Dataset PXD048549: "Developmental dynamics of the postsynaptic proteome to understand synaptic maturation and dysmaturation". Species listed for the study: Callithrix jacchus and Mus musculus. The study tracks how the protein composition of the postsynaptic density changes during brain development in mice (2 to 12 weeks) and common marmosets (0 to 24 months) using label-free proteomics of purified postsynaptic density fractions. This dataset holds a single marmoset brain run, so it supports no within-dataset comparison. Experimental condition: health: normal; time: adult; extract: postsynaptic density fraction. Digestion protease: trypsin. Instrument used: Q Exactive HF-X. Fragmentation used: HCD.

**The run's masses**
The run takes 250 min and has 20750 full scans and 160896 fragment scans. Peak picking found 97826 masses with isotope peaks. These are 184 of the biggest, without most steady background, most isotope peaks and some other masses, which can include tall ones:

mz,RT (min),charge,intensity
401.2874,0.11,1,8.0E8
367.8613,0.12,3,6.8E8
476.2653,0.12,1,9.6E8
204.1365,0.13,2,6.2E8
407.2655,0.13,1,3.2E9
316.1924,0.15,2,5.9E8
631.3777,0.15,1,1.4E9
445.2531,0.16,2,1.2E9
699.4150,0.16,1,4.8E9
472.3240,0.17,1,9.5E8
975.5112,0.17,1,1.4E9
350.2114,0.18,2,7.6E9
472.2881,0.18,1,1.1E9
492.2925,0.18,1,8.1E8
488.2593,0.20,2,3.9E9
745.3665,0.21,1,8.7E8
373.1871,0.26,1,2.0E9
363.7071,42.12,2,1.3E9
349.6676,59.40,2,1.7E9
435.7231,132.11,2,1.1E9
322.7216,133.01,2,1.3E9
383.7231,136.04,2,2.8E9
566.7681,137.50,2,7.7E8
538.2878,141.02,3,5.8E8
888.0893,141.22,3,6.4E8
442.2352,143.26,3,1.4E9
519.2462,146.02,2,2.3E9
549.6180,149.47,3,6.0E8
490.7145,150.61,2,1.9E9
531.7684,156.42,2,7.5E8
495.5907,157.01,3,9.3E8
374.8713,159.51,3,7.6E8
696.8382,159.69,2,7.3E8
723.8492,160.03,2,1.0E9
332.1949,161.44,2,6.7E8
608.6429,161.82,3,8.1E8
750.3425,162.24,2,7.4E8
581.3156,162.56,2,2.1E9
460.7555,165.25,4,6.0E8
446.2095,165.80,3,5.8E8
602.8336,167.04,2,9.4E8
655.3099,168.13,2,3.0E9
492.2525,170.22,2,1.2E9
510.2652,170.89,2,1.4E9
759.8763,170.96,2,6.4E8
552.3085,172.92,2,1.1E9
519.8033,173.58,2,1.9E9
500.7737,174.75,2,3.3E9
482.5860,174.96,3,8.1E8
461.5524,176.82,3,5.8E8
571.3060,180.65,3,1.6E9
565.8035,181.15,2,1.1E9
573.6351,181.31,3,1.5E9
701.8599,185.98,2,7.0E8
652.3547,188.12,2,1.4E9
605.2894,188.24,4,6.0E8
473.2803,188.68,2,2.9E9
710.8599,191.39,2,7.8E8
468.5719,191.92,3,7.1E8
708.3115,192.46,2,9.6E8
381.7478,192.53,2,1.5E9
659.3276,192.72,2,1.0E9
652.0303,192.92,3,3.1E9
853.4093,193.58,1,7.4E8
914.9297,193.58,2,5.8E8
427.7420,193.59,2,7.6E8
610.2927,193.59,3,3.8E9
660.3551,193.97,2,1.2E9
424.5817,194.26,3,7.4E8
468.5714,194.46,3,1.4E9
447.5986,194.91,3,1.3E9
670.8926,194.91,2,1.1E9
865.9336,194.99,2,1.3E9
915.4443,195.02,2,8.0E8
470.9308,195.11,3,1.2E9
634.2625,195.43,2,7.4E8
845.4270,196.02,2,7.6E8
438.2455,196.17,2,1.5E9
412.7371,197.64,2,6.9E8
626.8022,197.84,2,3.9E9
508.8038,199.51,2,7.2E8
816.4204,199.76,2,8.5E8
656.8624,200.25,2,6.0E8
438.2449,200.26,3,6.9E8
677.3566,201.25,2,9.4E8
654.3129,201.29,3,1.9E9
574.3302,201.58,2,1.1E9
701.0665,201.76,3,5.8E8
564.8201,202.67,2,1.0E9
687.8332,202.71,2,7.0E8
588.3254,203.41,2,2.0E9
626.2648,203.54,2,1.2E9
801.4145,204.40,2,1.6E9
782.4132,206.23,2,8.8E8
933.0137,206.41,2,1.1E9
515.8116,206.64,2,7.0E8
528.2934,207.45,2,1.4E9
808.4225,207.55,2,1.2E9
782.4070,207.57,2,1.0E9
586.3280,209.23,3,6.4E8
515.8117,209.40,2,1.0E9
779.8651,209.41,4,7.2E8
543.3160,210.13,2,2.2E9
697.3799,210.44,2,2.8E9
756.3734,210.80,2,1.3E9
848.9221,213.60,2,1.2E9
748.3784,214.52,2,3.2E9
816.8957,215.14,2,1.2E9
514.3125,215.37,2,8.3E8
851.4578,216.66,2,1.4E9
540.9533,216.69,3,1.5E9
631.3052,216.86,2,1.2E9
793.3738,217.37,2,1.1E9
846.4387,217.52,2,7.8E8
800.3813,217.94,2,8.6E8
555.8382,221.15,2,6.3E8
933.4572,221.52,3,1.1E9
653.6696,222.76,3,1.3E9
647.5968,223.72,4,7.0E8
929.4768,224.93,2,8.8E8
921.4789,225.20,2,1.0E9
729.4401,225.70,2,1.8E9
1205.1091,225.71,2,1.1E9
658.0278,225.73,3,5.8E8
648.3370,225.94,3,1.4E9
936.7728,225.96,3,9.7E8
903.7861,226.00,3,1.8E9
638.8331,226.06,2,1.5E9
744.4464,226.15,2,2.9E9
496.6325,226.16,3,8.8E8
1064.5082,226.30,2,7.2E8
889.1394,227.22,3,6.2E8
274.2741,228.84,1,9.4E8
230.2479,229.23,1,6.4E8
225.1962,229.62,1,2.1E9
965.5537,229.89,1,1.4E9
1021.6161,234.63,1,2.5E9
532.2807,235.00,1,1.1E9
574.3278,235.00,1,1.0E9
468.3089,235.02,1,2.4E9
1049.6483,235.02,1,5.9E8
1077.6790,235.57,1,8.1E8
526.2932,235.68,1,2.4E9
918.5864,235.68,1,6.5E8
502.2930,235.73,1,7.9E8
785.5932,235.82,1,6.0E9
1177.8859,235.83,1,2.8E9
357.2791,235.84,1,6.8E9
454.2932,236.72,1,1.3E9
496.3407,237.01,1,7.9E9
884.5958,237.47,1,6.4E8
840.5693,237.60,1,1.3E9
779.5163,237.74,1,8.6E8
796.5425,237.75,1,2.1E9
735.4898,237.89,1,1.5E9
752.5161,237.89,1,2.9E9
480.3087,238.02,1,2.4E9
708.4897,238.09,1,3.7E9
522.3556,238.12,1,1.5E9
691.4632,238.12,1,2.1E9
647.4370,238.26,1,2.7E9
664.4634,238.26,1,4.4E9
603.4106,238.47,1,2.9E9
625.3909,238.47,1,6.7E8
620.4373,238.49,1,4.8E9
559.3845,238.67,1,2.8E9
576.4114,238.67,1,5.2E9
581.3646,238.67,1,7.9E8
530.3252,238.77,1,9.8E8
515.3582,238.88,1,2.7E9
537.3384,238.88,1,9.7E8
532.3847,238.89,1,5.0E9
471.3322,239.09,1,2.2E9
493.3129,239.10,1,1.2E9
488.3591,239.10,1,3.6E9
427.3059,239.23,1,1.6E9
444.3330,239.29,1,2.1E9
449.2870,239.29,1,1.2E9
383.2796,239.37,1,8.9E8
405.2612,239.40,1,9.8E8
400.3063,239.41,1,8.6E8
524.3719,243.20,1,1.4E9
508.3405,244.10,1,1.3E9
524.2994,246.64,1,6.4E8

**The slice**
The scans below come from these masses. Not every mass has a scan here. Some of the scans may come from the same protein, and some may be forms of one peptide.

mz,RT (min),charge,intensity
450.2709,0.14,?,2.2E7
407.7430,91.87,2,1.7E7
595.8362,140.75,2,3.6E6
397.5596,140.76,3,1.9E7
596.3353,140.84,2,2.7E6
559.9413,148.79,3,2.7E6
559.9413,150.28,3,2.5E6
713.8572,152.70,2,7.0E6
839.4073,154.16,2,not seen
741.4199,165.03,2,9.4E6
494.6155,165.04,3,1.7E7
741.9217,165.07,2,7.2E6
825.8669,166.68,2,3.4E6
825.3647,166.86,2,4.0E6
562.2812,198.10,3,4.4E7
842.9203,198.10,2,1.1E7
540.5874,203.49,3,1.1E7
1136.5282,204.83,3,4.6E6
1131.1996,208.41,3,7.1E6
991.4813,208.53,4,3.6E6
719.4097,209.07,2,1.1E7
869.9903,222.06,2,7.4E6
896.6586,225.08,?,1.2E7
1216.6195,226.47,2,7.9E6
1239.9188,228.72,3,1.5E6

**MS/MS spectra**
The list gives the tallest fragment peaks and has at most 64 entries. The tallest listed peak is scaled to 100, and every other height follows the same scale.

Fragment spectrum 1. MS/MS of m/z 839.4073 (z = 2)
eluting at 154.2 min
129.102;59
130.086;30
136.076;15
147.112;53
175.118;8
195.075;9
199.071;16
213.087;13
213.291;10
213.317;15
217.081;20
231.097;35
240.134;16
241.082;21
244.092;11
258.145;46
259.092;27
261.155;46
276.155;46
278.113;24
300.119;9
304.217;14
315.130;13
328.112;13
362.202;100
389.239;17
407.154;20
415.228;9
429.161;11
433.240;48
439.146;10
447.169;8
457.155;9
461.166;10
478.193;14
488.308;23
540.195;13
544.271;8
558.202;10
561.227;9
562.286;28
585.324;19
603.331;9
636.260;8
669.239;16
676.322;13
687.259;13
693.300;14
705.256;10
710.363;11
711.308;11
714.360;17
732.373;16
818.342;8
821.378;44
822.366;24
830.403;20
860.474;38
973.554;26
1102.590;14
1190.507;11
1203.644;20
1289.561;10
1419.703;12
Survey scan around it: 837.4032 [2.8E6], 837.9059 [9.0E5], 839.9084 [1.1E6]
What it could be: {"EESETEIKEDVIEK": "99%"}
Protein: Microtubule associated protein 1A (MAP1A, F7HYN0)
Matched peaks: 147.112 (y1) | 276.155 (y2) | 389.239 (y3) | 488.308 (y4) | 603.331 (y5) | 732.373 (y6) | 860.474 (y7) | 973.554 (y8) | 1102.590 (y9) | 1203.644 (y10) | 1419.703 (y12) | 710.363 (y12^2) | 259.092 (b2) | 705.256 (b6) | 818.342 (b7) | 1190.507 (b10) | 1289.561 (b11) | 129.102 (y1-H2O) | 130.086 (y1-NH3) | 258.145 (y2-H2O) | 585.324 (y5-H2O) | 714.360 (y6-H2O) | 241.082 (b2-H2O) | 328.112 (b3-H2O) | 457.155 (b4-H2O) | 558.202 (b5-H2O) | 687.259 (b6-H2O) | 231.097 (a2) | 830.403 (parent-H2O^2) | 199.071 (int(ES-H2O)) | 217.081 (int(ES)) | 447.169 (int(ESET))

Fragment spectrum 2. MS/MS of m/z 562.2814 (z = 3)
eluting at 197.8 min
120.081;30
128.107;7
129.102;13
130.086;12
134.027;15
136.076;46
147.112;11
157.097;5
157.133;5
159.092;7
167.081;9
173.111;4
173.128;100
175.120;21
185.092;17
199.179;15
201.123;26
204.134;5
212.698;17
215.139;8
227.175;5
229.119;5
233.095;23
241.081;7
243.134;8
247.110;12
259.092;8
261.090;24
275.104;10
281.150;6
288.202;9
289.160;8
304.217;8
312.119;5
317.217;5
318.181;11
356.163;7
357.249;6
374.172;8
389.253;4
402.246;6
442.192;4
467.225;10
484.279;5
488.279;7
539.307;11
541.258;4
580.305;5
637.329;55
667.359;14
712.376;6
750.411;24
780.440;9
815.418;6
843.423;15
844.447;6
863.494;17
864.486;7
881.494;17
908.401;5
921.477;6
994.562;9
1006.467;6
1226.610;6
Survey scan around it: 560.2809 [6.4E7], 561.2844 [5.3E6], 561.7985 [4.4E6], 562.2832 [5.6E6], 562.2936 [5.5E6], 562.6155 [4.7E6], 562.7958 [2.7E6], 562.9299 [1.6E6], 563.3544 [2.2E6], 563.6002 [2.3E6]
What it could be: {"SIEEAC[Carboxymethyl]LTLQHLNR": "99%"}
Protein: Microtubule associated protein 1A (MAP1A, F7HYN0)
Matched peaks: 175.120 (y1) | 289.160 (y2) | 402.246 (y3) | 539.307 (y4) | 667.359 (y5) | 780.440 (y6) | 881.494 (y7) | 994.562 (y8) | 1226.610 (y10) | 201.123 (b2) | 863.494 (y7-H2O) | 173.128 (a2)
Probably mixed in: EMLIGIYER (2+), giving 261.090 (b2) | 374.172 (b3) | 467.225 (y3) | 580.305 (y4) | 637.329 (y5) | 750.411 (y6)

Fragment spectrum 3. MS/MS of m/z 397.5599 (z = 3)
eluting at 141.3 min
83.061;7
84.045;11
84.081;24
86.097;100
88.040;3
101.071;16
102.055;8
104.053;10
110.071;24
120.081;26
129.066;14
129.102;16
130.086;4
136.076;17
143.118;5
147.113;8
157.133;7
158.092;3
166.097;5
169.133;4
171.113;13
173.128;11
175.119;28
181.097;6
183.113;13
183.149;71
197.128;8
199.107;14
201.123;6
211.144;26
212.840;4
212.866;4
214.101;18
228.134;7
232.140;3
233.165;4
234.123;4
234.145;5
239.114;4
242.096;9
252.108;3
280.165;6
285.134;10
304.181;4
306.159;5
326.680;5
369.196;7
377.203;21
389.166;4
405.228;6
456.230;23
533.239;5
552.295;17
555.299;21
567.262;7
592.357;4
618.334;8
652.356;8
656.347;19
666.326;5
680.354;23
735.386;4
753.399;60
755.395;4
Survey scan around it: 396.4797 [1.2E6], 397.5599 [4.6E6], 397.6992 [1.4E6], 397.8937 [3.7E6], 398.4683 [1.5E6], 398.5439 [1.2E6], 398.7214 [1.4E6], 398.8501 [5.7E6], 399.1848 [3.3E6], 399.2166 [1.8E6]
What it could be: {"GAVPLPTVSGHR": "99%"}
Protein: Microtubule associated protein 1A (MAP1A, F7HYN0)
Matched peaks: 175.119 (y1) | 369.196 (y3) | 456.230 (y4) | 555.299 (y5) | 656.347 (y6) | 753.399 (y7) | 377.203 (y7^2) | 129.066 (b2) | 228.134 (b3) | 158.092 (y1-NH3) | 735.386 (y7-H2O) | 101.071 (a2) | 143.118 (int(AV-CO)) | 169.133 (int(VP-CO)) | 171.113 (int(AV)) | 173.128 (int(TV-CO)) | 181.097 (int(PT-H2O)) | 183.113 (int(TV-H2O)) | 183.149 (int(PL-CO)) | 197.128 (int(VP)) | 199.107 (int(PT)) | 201.123 (int(TV)) | 211.144 (int(PL)) | 86.097 (imm. L/I) | 110.071 (imm. H)

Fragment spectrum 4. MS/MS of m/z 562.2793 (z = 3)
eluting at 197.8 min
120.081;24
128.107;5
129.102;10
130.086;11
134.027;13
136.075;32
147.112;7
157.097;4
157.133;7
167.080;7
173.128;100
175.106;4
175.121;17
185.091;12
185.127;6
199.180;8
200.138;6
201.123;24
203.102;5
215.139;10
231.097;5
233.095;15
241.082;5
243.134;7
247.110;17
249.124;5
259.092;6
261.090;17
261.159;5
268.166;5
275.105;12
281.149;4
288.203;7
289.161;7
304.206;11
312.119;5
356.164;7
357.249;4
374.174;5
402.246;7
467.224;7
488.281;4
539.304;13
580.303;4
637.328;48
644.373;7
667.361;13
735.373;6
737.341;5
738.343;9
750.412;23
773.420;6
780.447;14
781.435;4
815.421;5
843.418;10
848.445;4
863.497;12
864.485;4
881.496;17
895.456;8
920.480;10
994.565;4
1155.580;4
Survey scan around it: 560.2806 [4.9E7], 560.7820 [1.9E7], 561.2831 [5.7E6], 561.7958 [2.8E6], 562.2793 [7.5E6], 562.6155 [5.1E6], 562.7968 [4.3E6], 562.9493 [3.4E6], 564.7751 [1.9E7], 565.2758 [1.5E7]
The same precursor as scan 2 and at about the same time. Shared peaks include that scan's y1, y2, y3, y4, y5, y6, y7 and y8.
What it could be: {"SIEEAC[Carboxymethyl]LTLQHLNR": "90%"}
Protein: Microtubule associated protein 1A (MAP1A, F7HYN0)
Matched peaks: 175.121 (y1) | 289.161 (y2) | 402.246 (y3) | 539.304 (y4) | 667.361 (y5) | 780.447 (y6) | 881.496 (y7) | 994.565 (y8) | 1155.580 (y9) | 201.123 (b2) | 863.497 (y7-H2O) | 173.128 (a2)
Probably mixed in: EMLIGIYER (2+), giving 261.090 (b2) | 374.174 (b3) | 467.224 (y3) | 637.328 (y5) | 750.412 (y6)

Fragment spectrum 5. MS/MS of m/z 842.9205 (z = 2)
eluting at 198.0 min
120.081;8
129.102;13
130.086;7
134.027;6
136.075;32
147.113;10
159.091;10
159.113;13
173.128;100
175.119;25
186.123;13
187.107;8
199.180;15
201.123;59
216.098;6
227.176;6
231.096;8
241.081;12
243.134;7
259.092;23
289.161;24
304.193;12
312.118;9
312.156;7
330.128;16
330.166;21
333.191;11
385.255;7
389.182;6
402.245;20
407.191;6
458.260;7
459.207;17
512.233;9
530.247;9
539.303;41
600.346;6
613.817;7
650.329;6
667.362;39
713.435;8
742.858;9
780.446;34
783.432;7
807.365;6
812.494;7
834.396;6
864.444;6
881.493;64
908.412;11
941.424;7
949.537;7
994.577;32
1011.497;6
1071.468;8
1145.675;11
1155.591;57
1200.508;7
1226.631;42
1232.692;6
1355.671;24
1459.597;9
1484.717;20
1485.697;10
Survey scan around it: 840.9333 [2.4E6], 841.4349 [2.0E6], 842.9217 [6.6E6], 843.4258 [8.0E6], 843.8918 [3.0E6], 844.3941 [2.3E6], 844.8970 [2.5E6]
Same neutral mass as scan 2, at another charge and at about the same time. The peaks in common include scan 2's y2, y3, y4, y5, y6, y7, y8 and y10.
What it could be: {"SIEEAC[Carboxymethyl]LTLQHLNR": "99%"}
Protein: Microtubule associated protein 1A (MAP1A, F7HYN0)
Matched peaks: 175.119 (y1) | 289.161 (y2) | 402.245 (y3) | 539.303 (y4) | 667.362 (y5) | 780.446 (y6) | 881.493 (y7) | 994.577 (y8) | 1155.591 (y9) | 1226.631 (y10) | 613.817 (y10^2) | 1355.671 (y11) | 1484.717 (y12) | 742.858 (y12^2) | 201.123 (b2) | 330.166 (b3) | 459.207 (b4) | 530.247 (b5) | 650.329 (y5-NH3) | 312.156 (b3-H2O) | 512.233 (b5-H2O) | 173.128 (a2) | 231.096 (int(EE-CO)) | 241.081 (int(EE-H2O)) | 243.134 (int(IE)) | 259.092 (int(EE)) | 312.118 (int(EEA-H2O)) | 330.128 (int(EEA))

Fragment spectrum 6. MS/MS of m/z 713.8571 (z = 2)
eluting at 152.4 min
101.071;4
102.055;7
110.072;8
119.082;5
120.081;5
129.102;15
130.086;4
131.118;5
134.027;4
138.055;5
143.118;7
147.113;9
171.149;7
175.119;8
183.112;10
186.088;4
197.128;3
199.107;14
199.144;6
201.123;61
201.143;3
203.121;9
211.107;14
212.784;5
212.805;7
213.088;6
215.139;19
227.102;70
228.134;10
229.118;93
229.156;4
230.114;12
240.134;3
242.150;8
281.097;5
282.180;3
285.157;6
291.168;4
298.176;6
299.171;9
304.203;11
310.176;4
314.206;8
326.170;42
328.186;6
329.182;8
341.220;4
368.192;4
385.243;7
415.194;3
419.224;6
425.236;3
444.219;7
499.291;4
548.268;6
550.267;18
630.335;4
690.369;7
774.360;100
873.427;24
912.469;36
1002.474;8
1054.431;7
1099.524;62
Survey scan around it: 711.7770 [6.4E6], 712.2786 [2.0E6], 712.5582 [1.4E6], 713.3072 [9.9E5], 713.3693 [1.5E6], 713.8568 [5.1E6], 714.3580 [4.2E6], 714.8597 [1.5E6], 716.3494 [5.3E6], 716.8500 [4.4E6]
What it could be: {"EVVPEVPEEQGSK": "99%"}
Protein: Microtubule associated protein 1A (MAP1A, F7HYN0)
Matched peaks: 147.113 (y1) | 291.168 (y3) | 419.224 (y4) | 548.268 (y5) | 774.360 (y7) | 873.427 (y8) | 1002.474 (y9) | 1099.524 (y10) | 550.267 (y10^2) | 229.118 (b2) | 328.186 (b3) | 425.236 (b4) | 129.102 (y1-H2O) | 130.086 (y1-NH3) | 211.107 (b2-H2O) | 310.176 (b3-H2O) | 102.055 (a1) | 201.123 (a2) | 171.149 (int(VV-CO)) | 186.088 (int(QG)) | 197.128 (int(VP)) | 199.107 (int(PE-CO)) | 199.144 (int(VV)) | 227.102 (int(PE)) | 326.170 (int(VPE)) | 101.071 (imm. Q)

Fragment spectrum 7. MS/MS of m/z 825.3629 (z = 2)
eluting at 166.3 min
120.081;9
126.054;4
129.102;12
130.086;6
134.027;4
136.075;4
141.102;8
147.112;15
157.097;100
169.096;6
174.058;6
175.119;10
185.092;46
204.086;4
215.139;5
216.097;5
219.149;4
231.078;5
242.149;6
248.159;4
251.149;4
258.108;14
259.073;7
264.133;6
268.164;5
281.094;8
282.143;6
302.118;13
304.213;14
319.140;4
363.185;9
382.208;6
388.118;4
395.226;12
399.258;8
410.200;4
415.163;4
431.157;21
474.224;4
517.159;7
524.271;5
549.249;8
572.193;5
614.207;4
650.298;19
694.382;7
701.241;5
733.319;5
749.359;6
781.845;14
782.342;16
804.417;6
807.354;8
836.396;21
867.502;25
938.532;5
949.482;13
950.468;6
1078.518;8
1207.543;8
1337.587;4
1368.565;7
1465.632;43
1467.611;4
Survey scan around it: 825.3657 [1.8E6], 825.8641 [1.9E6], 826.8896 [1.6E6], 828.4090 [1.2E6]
What it could be: {"SPPC[Carboxymethyl]EELSVTGESEK": "99%"}
Protein: Microtubule associated protein 1A (MAP1A, F7HYN0)
Matched peaks: 147.112 (y1) | 363.185 (y3) | 549.249 (y5) | 650.298 (y6) | 749.359 (y7) | 836.396 (y8) | 949.482 (y9) | 1078.518 (y10) | 1368.565 (y12) | 1465.632 (y13) | 733.319 (y13^2) | 781.845 (y14^2) | 185.092 (b2) | 282.143 (b3) | 572.193 (b5) | 701.241 (b6) | 129.102 (y1-H2O) | 130.086 (y1-NH3) | 474.224 (y4-H2O) | 264.133 (b3-H2O) | 157.097 (a2) | 231.078 (int(PC[Carboxymethyl]-CO)) | 259.073 (int(PC[Carboxymethyl])) | 388.118 (int(PC[Carboxymethyl]E)) | 517.159 (int(PC[Carboxymethyl]EE)) | 614.207 (int(PPC[Carboxymethyl]EE)) | 782.342 (y14^2 M+1)

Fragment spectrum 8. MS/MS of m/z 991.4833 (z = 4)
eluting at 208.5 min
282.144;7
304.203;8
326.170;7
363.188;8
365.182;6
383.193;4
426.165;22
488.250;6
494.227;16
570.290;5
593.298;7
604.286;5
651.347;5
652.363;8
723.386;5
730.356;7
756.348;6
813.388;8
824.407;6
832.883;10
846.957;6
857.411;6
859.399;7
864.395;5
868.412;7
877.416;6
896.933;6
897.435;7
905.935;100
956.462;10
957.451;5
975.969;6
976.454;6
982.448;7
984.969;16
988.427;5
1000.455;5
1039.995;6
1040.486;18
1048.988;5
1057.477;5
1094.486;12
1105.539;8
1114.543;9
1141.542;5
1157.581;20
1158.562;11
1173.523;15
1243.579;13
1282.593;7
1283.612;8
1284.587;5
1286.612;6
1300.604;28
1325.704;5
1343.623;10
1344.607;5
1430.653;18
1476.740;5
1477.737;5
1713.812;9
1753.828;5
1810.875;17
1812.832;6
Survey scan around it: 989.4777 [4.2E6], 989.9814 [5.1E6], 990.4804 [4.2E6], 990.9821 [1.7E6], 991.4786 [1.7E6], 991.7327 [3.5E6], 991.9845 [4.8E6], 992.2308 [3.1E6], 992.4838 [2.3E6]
What it could be: {"DKPFPLDTAEEGPPSTAIQGTPPSVSGLGQEEHVMTDK": "99%"}
Protein: Microtubule associated protein 1A (MAP1A, F7HYN0)
Matched peaks: 363.188 (y3) | 494.227 (y4) | 593.298 (y5) | 730.356 (y6) | 859.399 (y7) | 988.427 (y8) | 1173.523 (y10) | 1286.612 (y11) | 1343.623 (y12) | 1430.653 (y13) | 1713.812 (y16) | 857.411 (y16^2) | 1810.875 (y17) | 905.935 (y17^2) | 604.286 (y17^3) | 956.462 (y18^2) | 984.969 (y19^2) | 1048.988 (y20^2) | 1105.539 (y21^2) | 1283.612 (y25^2) | 488.250 (b4) | 1114.543 (b10) | 1243.579 (b11) | 1300.604 (b12) | 1753.828 (b17) | 877.416 (b17^2) | 896.933 (y17-H2O^2) | 975.969 (y19-H2O^2) | 976.454 (y19-NH3^2) | 1039.995 (y20-H2O^2) | 1040.486 (y20-NH3^2) | 897.435 (b8-NH3) | 1282.593 (b12-H2O) | 832.883 (b16-H2O^2) | 868.412 (b17-H2O^2) | 282.144 (int(PPS)) | 326.170 (int(PLD)) | 383.193 (int(PPST)) | 570.290 (int(PFPLD))

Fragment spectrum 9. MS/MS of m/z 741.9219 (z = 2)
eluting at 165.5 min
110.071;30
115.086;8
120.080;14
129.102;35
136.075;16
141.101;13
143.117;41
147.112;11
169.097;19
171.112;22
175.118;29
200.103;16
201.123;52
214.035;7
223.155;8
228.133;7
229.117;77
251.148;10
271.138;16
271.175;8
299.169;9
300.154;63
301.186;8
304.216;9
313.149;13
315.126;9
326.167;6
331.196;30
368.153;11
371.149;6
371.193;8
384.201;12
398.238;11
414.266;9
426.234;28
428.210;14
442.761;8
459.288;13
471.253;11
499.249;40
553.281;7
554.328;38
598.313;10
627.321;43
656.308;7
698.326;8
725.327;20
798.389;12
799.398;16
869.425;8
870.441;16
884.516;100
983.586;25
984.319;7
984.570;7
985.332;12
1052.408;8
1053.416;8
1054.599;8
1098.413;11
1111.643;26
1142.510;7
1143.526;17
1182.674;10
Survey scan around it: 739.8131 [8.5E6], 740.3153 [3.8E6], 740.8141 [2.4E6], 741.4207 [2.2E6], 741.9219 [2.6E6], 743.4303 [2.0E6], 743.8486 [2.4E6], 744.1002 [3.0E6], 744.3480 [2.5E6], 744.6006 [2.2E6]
What it could be: {"DLAAGAVPTNLKPSK picked at isotope +1": "99%"}
Protein: Microtubule associated protein 1A (MAP1A, F7HYN0)
Matched peaks: 147.112 (y1) | 331.196 (y3) | 459.288 (y4) | 884.516 (y8) | 442.761 (y8^2) | 983.586 (y9) | 1111.643 (y11) | 1182.674 (y12) | 229.117 (b2) | 300.154 (b3) | 371.193 (b4) | 428.210 (b5) | 499.249 (b6) | 598.313 (b7) | 129.102 (y1-H2O) | 201.123 (a2) | 471.253 (a6) | 143.117 (int(AV-CO)) | 171.112 (int(AV)) | 200.103 (int(AAG)) | 228.133 (int(NL)) | 271.138 (int(AAGA)) | 299.169 (int(AGAV)) | 313.149 (int(PTN)) | 426.234 (int(PTNL)) | 554.328 (int(PTNLK))

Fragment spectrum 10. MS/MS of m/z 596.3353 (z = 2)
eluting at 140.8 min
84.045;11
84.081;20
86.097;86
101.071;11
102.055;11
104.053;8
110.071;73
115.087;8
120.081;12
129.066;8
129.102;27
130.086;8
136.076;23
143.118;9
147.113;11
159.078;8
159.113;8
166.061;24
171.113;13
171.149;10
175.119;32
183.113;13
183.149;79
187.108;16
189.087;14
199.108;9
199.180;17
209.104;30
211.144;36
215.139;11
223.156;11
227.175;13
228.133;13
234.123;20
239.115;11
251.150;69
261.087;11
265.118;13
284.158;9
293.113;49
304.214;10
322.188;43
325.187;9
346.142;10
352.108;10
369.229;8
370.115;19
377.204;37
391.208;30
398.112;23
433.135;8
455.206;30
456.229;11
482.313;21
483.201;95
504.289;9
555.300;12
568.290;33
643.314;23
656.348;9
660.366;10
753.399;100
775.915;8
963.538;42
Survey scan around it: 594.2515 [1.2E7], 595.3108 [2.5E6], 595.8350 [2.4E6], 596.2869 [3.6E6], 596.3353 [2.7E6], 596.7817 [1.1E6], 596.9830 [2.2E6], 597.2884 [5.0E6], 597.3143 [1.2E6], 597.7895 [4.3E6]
What it could be: {"GAVPLPTVSGHR picked at isotope +1": "99%"}
Protein: Microtubule associated protein 1A (MAP1A, F7HYN0)
Matched peaks: 175.119 (y1) | 456.229 (y4) | 555.300 (y5) | 656.348 (y6) | 753.399 (y7) | 377.204 (y7^2) | 963.538 (y9) | 129.066 (b2) | 228.133 (b3) | 325.187 (b4) | 101.071 (a2) | 86.097 (imm. L/I) | 110.071 (imm. H)

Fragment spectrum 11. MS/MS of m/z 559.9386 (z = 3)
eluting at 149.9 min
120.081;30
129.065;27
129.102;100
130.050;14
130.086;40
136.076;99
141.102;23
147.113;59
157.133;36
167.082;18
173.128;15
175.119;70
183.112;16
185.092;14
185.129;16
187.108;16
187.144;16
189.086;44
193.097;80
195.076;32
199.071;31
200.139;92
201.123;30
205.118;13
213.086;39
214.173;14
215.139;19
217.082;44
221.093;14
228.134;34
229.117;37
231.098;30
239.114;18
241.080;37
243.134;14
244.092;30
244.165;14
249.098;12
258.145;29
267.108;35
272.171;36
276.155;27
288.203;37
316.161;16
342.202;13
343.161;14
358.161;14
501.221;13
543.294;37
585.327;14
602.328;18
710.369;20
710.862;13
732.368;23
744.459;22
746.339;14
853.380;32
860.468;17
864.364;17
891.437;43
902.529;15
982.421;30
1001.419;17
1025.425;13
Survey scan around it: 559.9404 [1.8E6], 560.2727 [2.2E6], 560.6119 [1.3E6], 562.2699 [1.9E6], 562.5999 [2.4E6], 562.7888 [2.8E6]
The same neutral mass as scan 1, in a different charge state, but 4 min earlier. Recurring here: that scan's y1, y2, y6, y7 and y12^2.
What it could be: {"EESETEIKEDVIEK": "90%"}
Protein: Microtubule associated protein 1A (MAP1A, F7HYN0)
Matched peaks: 147.113 (y1) | 276.155 (y2) | 732.368 (y6) | 860.468 (y7) | 602.328 (y10^2) | 710.369 (y12^2) | 129.102 (y1-H2O) | 130.086 (y1-NH3) | 258.145 (y2-H2O) | 585.327 (y5-H2O) | 543.294 (y9-NH3^2) | 241.080 (b2-H2O) | 231.098 (a2)

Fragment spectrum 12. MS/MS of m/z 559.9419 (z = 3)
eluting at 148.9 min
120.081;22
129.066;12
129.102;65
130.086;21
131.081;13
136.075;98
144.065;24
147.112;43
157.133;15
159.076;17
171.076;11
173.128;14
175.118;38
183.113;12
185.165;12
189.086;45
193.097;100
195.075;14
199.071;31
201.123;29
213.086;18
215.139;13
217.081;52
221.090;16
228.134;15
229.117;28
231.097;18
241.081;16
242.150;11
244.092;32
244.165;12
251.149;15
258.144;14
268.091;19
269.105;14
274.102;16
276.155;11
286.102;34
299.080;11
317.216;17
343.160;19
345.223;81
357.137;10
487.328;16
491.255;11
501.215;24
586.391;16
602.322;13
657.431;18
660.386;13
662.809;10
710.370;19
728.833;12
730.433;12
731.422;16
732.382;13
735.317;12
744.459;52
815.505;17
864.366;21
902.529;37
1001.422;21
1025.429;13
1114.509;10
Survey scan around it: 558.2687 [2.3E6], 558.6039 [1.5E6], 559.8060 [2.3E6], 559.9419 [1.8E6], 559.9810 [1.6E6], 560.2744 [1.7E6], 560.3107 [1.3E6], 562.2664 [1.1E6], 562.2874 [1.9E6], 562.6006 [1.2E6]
The same neutral mass as scan 1, in a different charge state, but 5 min earlier. Shared peaks include that scan's y1, y2, y6 and y12^2.
What it could be: {"EESETEIKEDVIEK": "90%"}
Protein: Microtubule associated protein 1A (MAP1A, F7HYN0)
Matched peaks: 147.112 (y1) | 276.155 (y2) | 732.382 (y6) | 602.322 (y10^2) | 710.370 (y12^2) | 129.102 (y1-H2O) | 130.086 (y1-NH3) | 258.144 (y2-H2O) | 241.081 (b2-H2O) | 231.097 (a2)

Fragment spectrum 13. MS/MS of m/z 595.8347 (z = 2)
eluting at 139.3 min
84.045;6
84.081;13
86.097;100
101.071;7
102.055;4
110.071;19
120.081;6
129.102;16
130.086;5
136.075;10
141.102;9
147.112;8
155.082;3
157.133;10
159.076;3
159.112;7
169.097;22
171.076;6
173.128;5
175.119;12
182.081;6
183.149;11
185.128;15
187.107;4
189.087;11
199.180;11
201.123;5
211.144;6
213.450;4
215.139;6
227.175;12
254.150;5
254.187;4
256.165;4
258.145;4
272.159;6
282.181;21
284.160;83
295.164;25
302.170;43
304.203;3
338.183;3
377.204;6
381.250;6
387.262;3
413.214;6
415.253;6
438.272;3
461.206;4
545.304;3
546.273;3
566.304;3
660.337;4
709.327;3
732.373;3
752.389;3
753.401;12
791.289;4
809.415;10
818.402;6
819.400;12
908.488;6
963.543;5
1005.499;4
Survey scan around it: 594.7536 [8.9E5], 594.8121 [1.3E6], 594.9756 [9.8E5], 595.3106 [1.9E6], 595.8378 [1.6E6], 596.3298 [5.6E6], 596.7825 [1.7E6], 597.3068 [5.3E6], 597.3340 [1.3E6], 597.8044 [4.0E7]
The same neutral mass as scan 3, in a different charge state, but 2 min earlier. The peaks in common include that scan's y1, y7 and y7^2.
What it could be: {"GAVPLPTVSGHR": "90%"}
Protein: Microtubule associated protein 1A (MAP1A, F7HYN0)
Matched peaks: 175.119 (y1) | 753.401 (y7) | 377.204 (y7^2) | 963.543 (y9) | 438.272 (b5) | 101.071 (a2) | 381.250 (int(AVPL)) | 86.097 (imm. L/I) | 110.071 (imm. H)

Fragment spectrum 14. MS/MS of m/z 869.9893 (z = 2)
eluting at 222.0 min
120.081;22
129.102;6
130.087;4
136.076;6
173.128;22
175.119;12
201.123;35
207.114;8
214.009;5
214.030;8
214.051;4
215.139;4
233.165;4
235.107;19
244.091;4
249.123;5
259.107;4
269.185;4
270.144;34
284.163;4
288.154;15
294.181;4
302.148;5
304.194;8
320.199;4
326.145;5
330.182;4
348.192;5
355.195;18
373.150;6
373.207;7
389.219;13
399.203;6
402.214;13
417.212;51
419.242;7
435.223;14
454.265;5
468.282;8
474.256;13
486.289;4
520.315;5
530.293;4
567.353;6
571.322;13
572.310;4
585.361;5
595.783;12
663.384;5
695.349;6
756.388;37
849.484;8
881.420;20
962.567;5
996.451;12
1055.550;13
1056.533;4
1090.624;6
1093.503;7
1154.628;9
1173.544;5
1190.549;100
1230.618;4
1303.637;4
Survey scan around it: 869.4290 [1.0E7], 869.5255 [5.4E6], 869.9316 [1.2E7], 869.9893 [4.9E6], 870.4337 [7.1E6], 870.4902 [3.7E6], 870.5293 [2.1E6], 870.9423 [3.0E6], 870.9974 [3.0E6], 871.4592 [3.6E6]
What it could be: {"SITALVVWLPANPTEK": "90%"}
Protein: Microtubule associated protein 1A (MAP1A, F7HYN0)
Matched peaks: 474.256 (y4) | 756.388 (y7) | 1055.550 (y9) | 1154.628 (y10) | 201.123 (b2) | 373.207 (b4) | 486.289 (b5) | 585.361 (b6) | 129.102 (y1-H2O) | 130.087 (y1-NH3) | 284.163 (b3-H2O) | 355.195 (b4-H2O) | 468.282 (b5-H2O) | 567.353 (b6-H2O) | 173.128 (a2)

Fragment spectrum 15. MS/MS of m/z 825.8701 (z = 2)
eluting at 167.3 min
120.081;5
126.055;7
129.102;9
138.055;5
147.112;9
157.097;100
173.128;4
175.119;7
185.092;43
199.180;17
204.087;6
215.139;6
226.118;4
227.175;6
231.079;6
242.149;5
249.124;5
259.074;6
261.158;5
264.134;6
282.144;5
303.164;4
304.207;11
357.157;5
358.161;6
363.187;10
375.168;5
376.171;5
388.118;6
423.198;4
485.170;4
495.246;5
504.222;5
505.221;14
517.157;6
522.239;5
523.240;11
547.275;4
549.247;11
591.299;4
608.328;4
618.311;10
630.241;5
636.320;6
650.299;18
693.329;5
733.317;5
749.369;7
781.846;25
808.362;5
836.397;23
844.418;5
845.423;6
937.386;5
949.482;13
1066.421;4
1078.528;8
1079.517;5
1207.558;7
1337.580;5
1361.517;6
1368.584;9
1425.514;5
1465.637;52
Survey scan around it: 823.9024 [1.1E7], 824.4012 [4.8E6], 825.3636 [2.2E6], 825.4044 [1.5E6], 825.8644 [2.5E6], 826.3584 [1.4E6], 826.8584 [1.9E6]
What it could be: {"SPPC[Carboxymethyl]EELSVTGESEK picked at isotope +1": "99%"}
Protein: Microtubule associated protein 1A (MAP1A, F7HYN0)
Matched peaks: 147.112 (y1) | 363.187 (y3) | 549.247 (y5) | 650.299 (y6) | 749.369 (y7) | 836.397 (y8) | 949.482 (y9) | 1078.528 (y10) | 1207.558 (y11) | 1368.584 (y12) | 1465.637 (y13) | 733.317 (y13^2) | 781.846 (y14^2) | 185.092 (b2) | 282.144 (b3) | 129.102 (y1-H2O) | 264.134 (b3-H2O) | 157.097 (a2) | 231.079 (int(PC[Carboxymethyl]-CO)) | 259.074 (int(PC[Carboxymethyl])) | 388.118 (int(PC[Carboxymethyl]E)) | 485.170 (int(PPC[Carboxymethyl]E)) | 517.157 (int(PC[Carboxymethyl]EE)) | 630.241 (int(PC[Carboxymethyl]EEL))

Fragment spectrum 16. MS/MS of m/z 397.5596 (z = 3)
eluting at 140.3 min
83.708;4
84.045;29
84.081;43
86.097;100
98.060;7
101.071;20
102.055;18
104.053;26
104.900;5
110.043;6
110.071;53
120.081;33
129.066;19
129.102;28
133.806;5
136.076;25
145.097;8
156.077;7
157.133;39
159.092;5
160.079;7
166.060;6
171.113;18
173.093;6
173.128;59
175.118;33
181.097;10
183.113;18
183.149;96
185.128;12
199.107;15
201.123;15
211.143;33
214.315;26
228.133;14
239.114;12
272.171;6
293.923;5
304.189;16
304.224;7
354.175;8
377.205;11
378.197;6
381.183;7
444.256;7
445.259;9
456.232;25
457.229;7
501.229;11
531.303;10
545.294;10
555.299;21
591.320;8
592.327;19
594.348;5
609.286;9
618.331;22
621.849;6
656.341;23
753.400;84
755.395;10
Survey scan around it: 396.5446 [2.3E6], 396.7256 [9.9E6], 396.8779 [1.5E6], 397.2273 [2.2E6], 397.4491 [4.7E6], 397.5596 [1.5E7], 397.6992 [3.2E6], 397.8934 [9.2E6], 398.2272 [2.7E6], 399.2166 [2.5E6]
The same precursor as scan 3. Shared peaks include that scan's b2, b3, y1, y4, y5, y6, y7 and y7^2.
What it could be: {"GAVPLPTVSGHR": "99%"}
Protein: Microtubule associated protein 1A (MAP1A, F7HYN0)
Matched peaks: 175.118 (y1) | 456.232 (y4) | 555.299 (y5) | 656.341 (y6) | 753.400 (y7) | 377.205 (y7^2) | 129.066 (b2) | 228.133 (b3) | 101.071 (a2) | 86.097 (imm. L/I) | 110.071 (imm. H)
Probably mixed in: KNEEVMTHSGLWR (4+), giving 501.229 (b4) | 531.303 (y4) | 618.331 (y5) | 755.395 (y6)

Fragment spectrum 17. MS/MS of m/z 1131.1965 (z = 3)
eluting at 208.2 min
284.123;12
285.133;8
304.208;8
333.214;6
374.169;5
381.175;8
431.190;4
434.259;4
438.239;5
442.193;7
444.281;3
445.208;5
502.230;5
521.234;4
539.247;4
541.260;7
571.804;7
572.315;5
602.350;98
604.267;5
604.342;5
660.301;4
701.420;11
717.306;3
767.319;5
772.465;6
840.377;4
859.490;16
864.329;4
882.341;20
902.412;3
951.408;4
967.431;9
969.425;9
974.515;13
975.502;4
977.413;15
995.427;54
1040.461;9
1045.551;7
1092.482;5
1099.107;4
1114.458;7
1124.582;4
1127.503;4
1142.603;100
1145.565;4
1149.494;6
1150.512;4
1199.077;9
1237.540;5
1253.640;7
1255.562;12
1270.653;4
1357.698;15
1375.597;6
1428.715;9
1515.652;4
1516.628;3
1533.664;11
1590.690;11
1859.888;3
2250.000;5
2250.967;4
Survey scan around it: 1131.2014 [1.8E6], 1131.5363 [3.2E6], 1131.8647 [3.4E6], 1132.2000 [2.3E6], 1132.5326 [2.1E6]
What it could be: {"FHTSMYDLPGPESAGPFEASQPADSAVPATSVK": "99%"}
Protein: Microtubule associated protein 1A (MAP1A, F7HYN0)
Matched peaks: 333.214 (y3) | 434.259 (y4) | 602.350 (y6) | 701.420 (y7) | 772.465 (y8) | 859.490 (y9) | 974.515 (y10) | 1045.551 (y11) | 1142.603 (y12) | 571.804 (y12^2) | 1270.653 (y13) | 1357.698 (y14) | 1428.715 (y15) | 1199.077 (y25^2) | 285.133 (b2) | 767.319 (b6) | 882.341 (b7) | 995.427 (b8) | 1092.482 (b9) | 1149.494 (b10) | 1375.597 (b12) | 1533.664 (b14) | 1590.690 (b15) | 2250.000 (b21) | 1124.582 (y12-H2O) | 1253.640 (y13-NH3) | 864.329 (b7-H2O) | 977.413 (b8-H2O) | 1515.652 (b14-H2O) | 967.431 (a8) | 284.123 (int(GPE)) | 374.169 (int(PFE)) | 381.175 (int(PGPE)) | 431.190 (int(GPFE)) | 442.193 (int(PESAG)) | 445.208 (int(PFEA)) | 539.247 (int(PGPESA)) | 541.260 (int(PADSAV)) | 660.301 (int(PFEASQ))

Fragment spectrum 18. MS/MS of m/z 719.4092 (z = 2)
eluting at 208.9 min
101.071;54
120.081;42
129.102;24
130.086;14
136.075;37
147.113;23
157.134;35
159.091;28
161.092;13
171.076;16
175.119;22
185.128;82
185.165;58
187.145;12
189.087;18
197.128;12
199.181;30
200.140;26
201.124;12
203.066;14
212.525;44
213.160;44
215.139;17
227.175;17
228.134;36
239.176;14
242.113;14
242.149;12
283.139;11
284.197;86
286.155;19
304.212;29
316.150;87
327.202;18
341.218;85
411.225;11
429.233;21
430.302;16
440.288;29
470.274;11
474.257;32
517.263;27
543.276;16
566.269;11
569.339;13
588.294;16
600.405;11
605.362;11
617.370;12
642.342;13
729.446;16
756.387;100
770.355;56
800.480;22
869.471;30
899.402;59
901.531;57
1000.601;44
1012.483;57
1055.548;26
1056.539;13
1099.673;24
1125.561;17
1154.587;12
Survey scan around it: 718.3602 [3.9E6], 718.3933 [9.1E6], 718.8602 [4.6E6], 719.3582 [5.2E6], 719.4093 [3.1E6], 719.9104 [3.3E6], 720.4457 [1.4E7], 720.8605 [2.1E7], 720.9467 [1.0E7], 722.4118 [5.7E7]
Against scan 14, this peptide measures about 301.16 Da lighter. The peaks in common include scan 14's y4, y7 and y9. Shifted by that mass: scan 14's b5 to 185.128 (b2 here), b6 to 284.197 (b3 here).
What it could be: {"ALVVWLPANPTEK": "99%"}
Protein: Microtubule associated protein 1A (MAP1A, F7HYN0)
Matched peaks: 147.113 (y1) | 474.257 (y4) | 588.294 (y5) | 756.387 (y7) | 869.471 (y8) | 1055.548 (y9) | 185.128 (b2) | 284.197 (b3) | 569.339 (b5) | 129.102 (y1-H2O) | 130.086 (y1-NH3) | 157.134 (a2) | 283.139 (int(PAN)) | 159.091 (imm. W)

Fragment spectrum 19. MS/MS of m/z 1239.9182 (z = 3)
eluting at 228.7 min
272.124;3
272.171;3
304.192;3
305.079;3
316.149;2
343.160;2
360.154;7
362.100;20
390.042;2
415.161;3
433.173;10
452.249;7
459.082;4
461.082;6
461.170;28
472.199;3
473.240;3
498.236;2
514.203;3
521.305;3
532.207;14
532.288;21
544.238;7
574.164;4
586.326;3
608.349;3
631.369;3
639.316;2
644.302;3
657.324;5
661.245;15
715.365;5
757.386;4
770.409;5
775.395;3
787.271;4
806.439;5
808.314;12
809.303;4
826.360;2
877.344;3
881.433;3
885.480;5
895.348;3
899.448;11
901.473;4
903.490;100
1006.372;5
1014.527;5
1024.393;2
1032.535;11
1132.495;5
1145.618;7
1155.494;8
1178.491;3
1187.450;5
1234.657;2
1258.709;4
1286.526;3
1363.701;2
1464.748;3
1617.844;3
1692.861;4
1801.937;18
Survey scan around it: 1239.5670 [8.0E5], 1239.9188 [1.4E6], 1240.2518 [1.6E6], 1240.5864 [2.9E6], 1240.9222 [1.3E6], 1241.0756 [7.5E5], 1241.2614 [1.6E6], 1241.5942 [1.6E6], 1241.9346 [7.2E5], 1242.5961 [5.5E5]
What it could be: {"[Acetyl]-M[Oxidation]DGVAEFSEYVSETVDVPSPFDLLEPPTSGGFLK": "99%"}
Protein: Microtubule associated protein 1A (MAP1A, F7HYN0)
Matched peaks: 521.305 (y5) | 806.439 (y8) | 903.490 (y9) | 452.249 (y9^2) | 1032.535 (y10) | 1145.618 (y11) | 1258.709 (y12) | 1617.844 (y15) | 1801.937 (y17) | 901.473 (y17^2) | 305.079 (b2) | 362.100 (b3) | 461.170 (b4) | 532.207 (b5) | 661.245 (b6) | 808.314 (b7) | 895.348 (b8) | 1024.393 (b9) | 1187.450 (b10) | 1286.526 (b11) | 885.480 (y9-H2O) | 1014.527 (y10-H2O) | 514.203 (b5-H2O) | 877.344 (b8-H2O) | 1006.372 (b9-H2O) | 433.173 (a4) | 272.124 (int(DGV)) | 316.149 (int(VSE)) | 343.160 (int(DGVA)) | 360.154 (int(PFD)) | 473.240 (int(PFDL)) | 544.238 (int(PSPFD)) | 586.326 (int(PFDLL)) | 657.324 (int(PSPFDL)) | 715.365 (int(PFDLLE))

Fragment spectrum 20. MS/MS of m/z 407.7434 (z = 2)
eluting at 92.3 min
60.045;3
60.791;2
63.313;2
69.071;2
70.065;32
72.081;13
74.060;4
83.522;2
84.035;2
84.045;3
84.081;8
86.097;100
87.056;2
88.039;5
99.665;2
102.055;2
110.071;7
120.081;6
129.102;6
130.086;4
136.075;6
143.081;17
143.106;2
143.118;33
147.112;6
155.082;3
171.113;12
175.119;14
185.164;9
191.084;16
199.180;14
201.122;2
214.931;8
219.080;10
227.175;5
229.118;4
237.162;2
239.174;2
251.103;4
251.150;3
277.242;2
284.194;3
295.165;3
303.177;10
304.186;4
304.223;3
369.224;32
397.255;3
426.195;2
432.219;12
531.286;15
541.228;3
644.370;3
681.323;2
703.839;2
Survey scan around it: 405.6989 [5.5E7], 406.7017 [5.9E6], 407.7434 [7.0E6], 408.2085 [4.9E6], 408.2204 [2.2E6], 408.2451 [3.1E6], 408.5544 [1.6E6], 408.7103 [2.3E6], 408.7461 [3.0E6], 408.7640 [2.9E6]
What it could be: {"GLLVEQR": "70%"}
Protein: Microtubule associated protein 1A (MAP1A, F7HYN0), if the peptide is right
Matched peaks: 175.119 (y1) | 303.177 (y2) | 432.219 (y3) | 531.286 (y4) | 644.370 (y5) | 171.113 (b2) | 284.194 (b3) | 143.118 (a2) | 199.180 (int(LL-CO)) | 201.122 (int(VE-CO)) | 227.175 (int(LL)) | 229.118 (int(VE)) | 72.081 (imm. V) | 84.045 (imm. E-H2O) | 86.097 (imm. L/I) | 102.055 (imm. E)

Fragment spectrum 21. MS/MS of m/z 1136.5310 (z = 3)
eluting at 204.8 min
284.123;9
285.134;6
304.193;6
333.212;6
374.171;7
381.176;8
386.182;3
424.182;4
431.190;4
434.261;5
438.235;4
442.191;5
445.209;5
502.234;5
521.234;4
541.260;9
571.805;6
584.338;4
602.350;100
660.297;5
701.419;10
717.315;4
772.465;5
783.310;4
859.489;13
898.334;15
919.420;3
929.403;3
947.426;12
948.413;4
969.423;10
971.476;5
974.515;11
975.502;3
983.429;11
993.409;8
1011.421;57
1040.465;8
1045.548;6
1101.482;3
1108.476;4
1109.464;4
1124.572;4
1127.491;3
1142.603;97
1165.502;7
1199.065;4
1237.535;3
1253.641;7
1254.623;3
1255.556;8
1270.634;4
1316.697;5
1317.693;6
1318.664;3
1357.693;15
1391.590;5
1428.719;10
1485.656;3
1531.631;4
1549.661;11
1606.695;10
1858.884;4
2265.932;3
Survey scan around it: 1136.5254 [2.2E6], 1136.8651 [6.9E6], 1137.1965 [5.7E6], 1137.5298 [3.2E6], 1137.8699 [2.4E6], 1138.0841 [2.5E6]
Against scan 17, the neutral mass is about 16.00 Da heavier. Shared peaks include that scan's y9, y10, y11, y12, y12^2, y14, y15 and y25^2. Moved by the same mass: that scan's b6 to 783.310, b7 to 898.334, b8 to 1011.421, b9 to 1108.476, b10 to 1165.502.
What it could be: {"FHTSM[Oxidation]YDLPGPESAGPFEASQPADSAVPATSVK": "99%"}
Protein: Microtubule associated protein 1A (MAP1A, F7HYN0)
Matched peaks: 333.212 (y3) | 434.261 (y4) | 602.350 (y6) | 701.419 (y7) | 859.489 (y9) | 974.515 (y10) | 1045.548 (y11) | 1142.603 (y12) | 571.805 (y12^2) | 1357.693 (y14) | 1428.719 (y15) | 1199.065 (y25^2) | 285.134 (b2) | 386.182 (b3) | 783.310 (b6) | 898.334 (b7) | 1011.421 (b8) | 1108.476 (b9) | 1165.502 (b10) | 1391.590 (b12) | 1549.661 (b14) | 1606.695 (b15) | 584.338 (y6-H2O) | 1253.641 (y13-NH3) | 947.426 (b8-CH4SO) | 993.409 (b8-H2O) | 1485.656 (b14-CH4SO) | 1531.631 (b14-H2O) | 983.429 (a8) | 284.123 (int(GPE)) | 374.171 (int(PFE)) | 381.176 (int(PGPE)) | 431.190 (int(GPFE)) | 442.191 (int(PESAG)) | 445.209 (int(PFEA)) | 541.260 (int(PADSAV)) | 660.297 (int(PFEASQ))

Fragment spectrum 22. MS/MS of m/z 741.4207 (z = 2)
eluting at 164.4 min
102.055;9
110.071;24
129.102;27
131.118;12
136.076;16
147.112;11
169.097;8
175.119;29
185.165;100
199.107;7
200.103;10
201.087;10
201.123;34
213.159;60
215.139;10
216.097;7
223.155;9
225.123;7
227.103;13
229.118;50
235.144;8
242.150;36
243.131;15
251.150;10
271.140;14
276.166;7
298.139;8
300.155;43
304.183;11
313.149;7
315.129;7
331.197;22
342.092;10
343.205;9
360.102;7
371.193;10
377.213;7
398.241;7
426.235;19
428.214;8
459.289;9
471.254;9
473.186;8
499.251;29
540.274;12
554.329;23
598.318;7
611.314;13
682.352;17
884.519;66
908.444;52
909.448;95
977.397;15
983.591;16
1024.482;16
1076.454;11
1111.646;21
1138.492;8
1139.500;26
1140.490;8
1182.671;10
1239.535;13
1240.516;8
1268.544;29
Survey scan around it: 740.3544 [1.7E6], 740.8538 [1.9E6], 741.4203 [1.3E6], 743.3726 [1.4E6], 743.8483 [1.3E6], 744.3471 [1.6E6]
What it could be: {"DLAAGAVPTNLKPSK": "99%"}
Protein: Microtubule associated protein 1A (MAP1A, F7HYN0)
Matched peaks: 147.112 (y1) | 331.197 (y3) | 459.289 (y4) | 884.519 (y8) | 983.591 (y9) | 1111.646 (y11) | 229.118 (b2) | 300.155 (b3) | 371.193 (b4) | 428.214 (b5) | 499.251 (b6) | 598.318 (b7) | 129.102 (y1-H2O) | 201.123 (a2) | 471.254 (a6) | 200.103 (int(AAG)) | 271.140 (int(AAGA)) | 313.149 (int(PTN)) | 426.235 (int(PTNL)) | 554.329 (int(PTNLK))
Probably mixed in: VLEDDPEAAYTTR (2+), giving 175.119 (y1) | 213.159 (b2) | 276.166 (y2) | 377.213 (y3) | 540.274 (y4) | 611.314 (y5) | 682.352 (y6) | 908.444 (y8)

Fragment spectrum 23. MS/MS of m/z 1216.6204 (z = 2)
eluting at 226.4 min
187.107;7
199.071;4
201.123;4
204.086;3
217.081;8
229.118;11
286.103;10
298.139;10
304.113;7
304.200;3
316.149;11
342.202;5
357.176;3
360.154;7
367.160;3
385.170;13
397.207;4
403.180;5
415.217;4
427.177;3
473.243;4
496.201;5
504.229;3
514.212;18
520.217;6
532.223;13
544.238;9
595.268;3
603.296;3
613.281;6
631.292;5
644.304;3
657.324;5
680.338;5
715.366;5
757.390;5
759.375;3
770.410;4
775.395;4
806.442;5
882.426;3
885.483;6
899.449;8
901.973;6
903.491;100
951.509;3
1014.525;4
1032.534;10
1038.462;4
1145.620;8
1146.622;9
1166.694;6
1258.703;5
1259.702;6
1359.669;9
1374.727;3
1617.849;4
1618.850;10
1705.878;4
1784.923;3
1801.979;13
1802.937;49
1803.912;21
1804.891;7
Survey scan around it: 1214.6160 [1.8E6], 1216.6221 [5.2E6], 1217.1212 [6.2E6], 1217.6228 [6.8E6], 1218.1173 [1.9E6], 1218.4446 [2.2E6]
Compared with scan 19, the neutral mass is about 1285.51 Da lighter. The peaks in common include that scan's y8, y9, y10, y11, y12 and y15.
What it could be: {"SETVDVPSPFDLLEPPTSGGFLK": "70%", "SEVTDVPSPFDLLEPPTSGGFLK": "20%"}
Protein: Microtubule associated protein 1A (MAP1A, F7HYN0), if the peptide is right
Matched peaks under the best match: 806.442 (y8) | 903.491 (y9) | 1032.534 (y10) | 1145.620 (y11) | 1258.703 (y12) | 1617.849 (y15) | 217.081 (b2) | 532.223 (b5) | 631.292 (b6) | 885.483 (y9-H2O) | 1014.525 (y10-H2O) | 199.071 (b2-H2O) | 514.212 (b5-H2O) | 613.281 (b6-H2O) | 504.229 (a5) | 603.296 (a6) | 298.139 (int(TVD-H2O)) | 316.149 (int(TVD)) | 342.202 (int(DLL)) | 360.154 (int(PFD)) | 415.217 (int(TVDV)) | 544.238 (int(PSPFD)) | 657.324 (int(PSPFDL)) | 715.366 (int(PFDLLE)) | 1146.622 (y11 M+1) | 1259.702 (y12 M+1)

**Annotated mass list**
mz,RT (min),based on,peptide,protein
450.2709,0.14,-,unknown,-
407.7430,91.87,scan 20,GLLVEQR (uncertain),"MAP1A, if the peptide is right"
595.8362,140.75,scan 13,GAVPLPTVSGHR,MAP1A
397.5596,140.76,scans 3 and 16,GAVPLPTVSGHR,MAP1A
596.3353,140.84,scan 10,GAVPLPTVSGHR picked at isotope +1,MAP1A
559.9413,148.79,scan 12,EESETEIKEDVIEK,MAP1A
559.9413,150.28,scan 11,EESETEIKEDVIEK,MAP1A
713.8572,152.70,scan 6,EVVPEVPEEQGSK,MAP1A
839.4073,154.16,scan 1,EESETEIKEDVIEK,MAP1A
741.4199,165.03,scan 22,DLAAGAVPTNLKPSK,MAP1A
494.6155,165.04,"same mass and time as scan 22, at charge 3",DLAAGAVPTNLKPSK,MAP1A
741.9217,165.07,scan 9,DLAAGAVPTNLKPSK picked at isotope +1,MAP1A
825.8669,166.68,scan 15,SPPC[Carboxymethyl]EELSVTGESEK picked at isotope +1,MAP1A
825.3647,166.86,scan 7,SPPC[Carboxymethyl]EELSVTGESEK,MAP1A
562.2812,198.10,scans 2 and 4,SIEEAC[Carboxymethyl]LTLQHLNR,MAP1A
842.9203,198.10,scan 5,SIEEAC[Carboxymethyl]LTLQHLNR,MAP1A
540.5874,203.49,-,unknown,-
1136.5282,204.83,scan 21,FHTSM[Oxidation]YDLPGPESAGPFEASQPADSAVPATSVK,MAP1A
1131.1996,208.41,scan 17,FHTSMYDLPGPESAGPFEASQPADSAVPATSVK,MAP1A
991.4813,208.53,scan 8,DKPFPLDTAEEGPPSTAIQGTPPSVSGLGQEEHVMTDK,MAP1A
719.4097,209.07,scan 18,ALVVWLPANPTEK,MAP1A
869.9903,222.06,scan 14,SITALVVWLPANPTEK,MAP1A
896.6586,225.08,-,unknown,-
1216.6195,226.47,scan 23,SETVDVPSPFDLLEPPTSGGFLK (uncertain),"MAP1A, if the peptide is right"
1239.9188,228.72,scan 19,[Acetyl]-M[Oxidation]DGVAEFSEYVSETVDVPSPFDLLEPPTSGGFLK,MAP1A

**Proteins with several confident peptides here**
- Scans 1, 2, 3, 4, 5, 6, 7, 8, 9, 10, 11, 12, 13, 14, 15, 16, 17, 18, 19, 21 and 22: 11 peptides of Microtubule associated protein 1A (MAP1A, F7HYN0). These scans cover residues 239-272, 393-406, 484-499, 536-550, 748-759, 794-844, 880-893, 1006-1038 and 1147-1161 of its 3042 residues. Scans 20 and 23 may belong here too.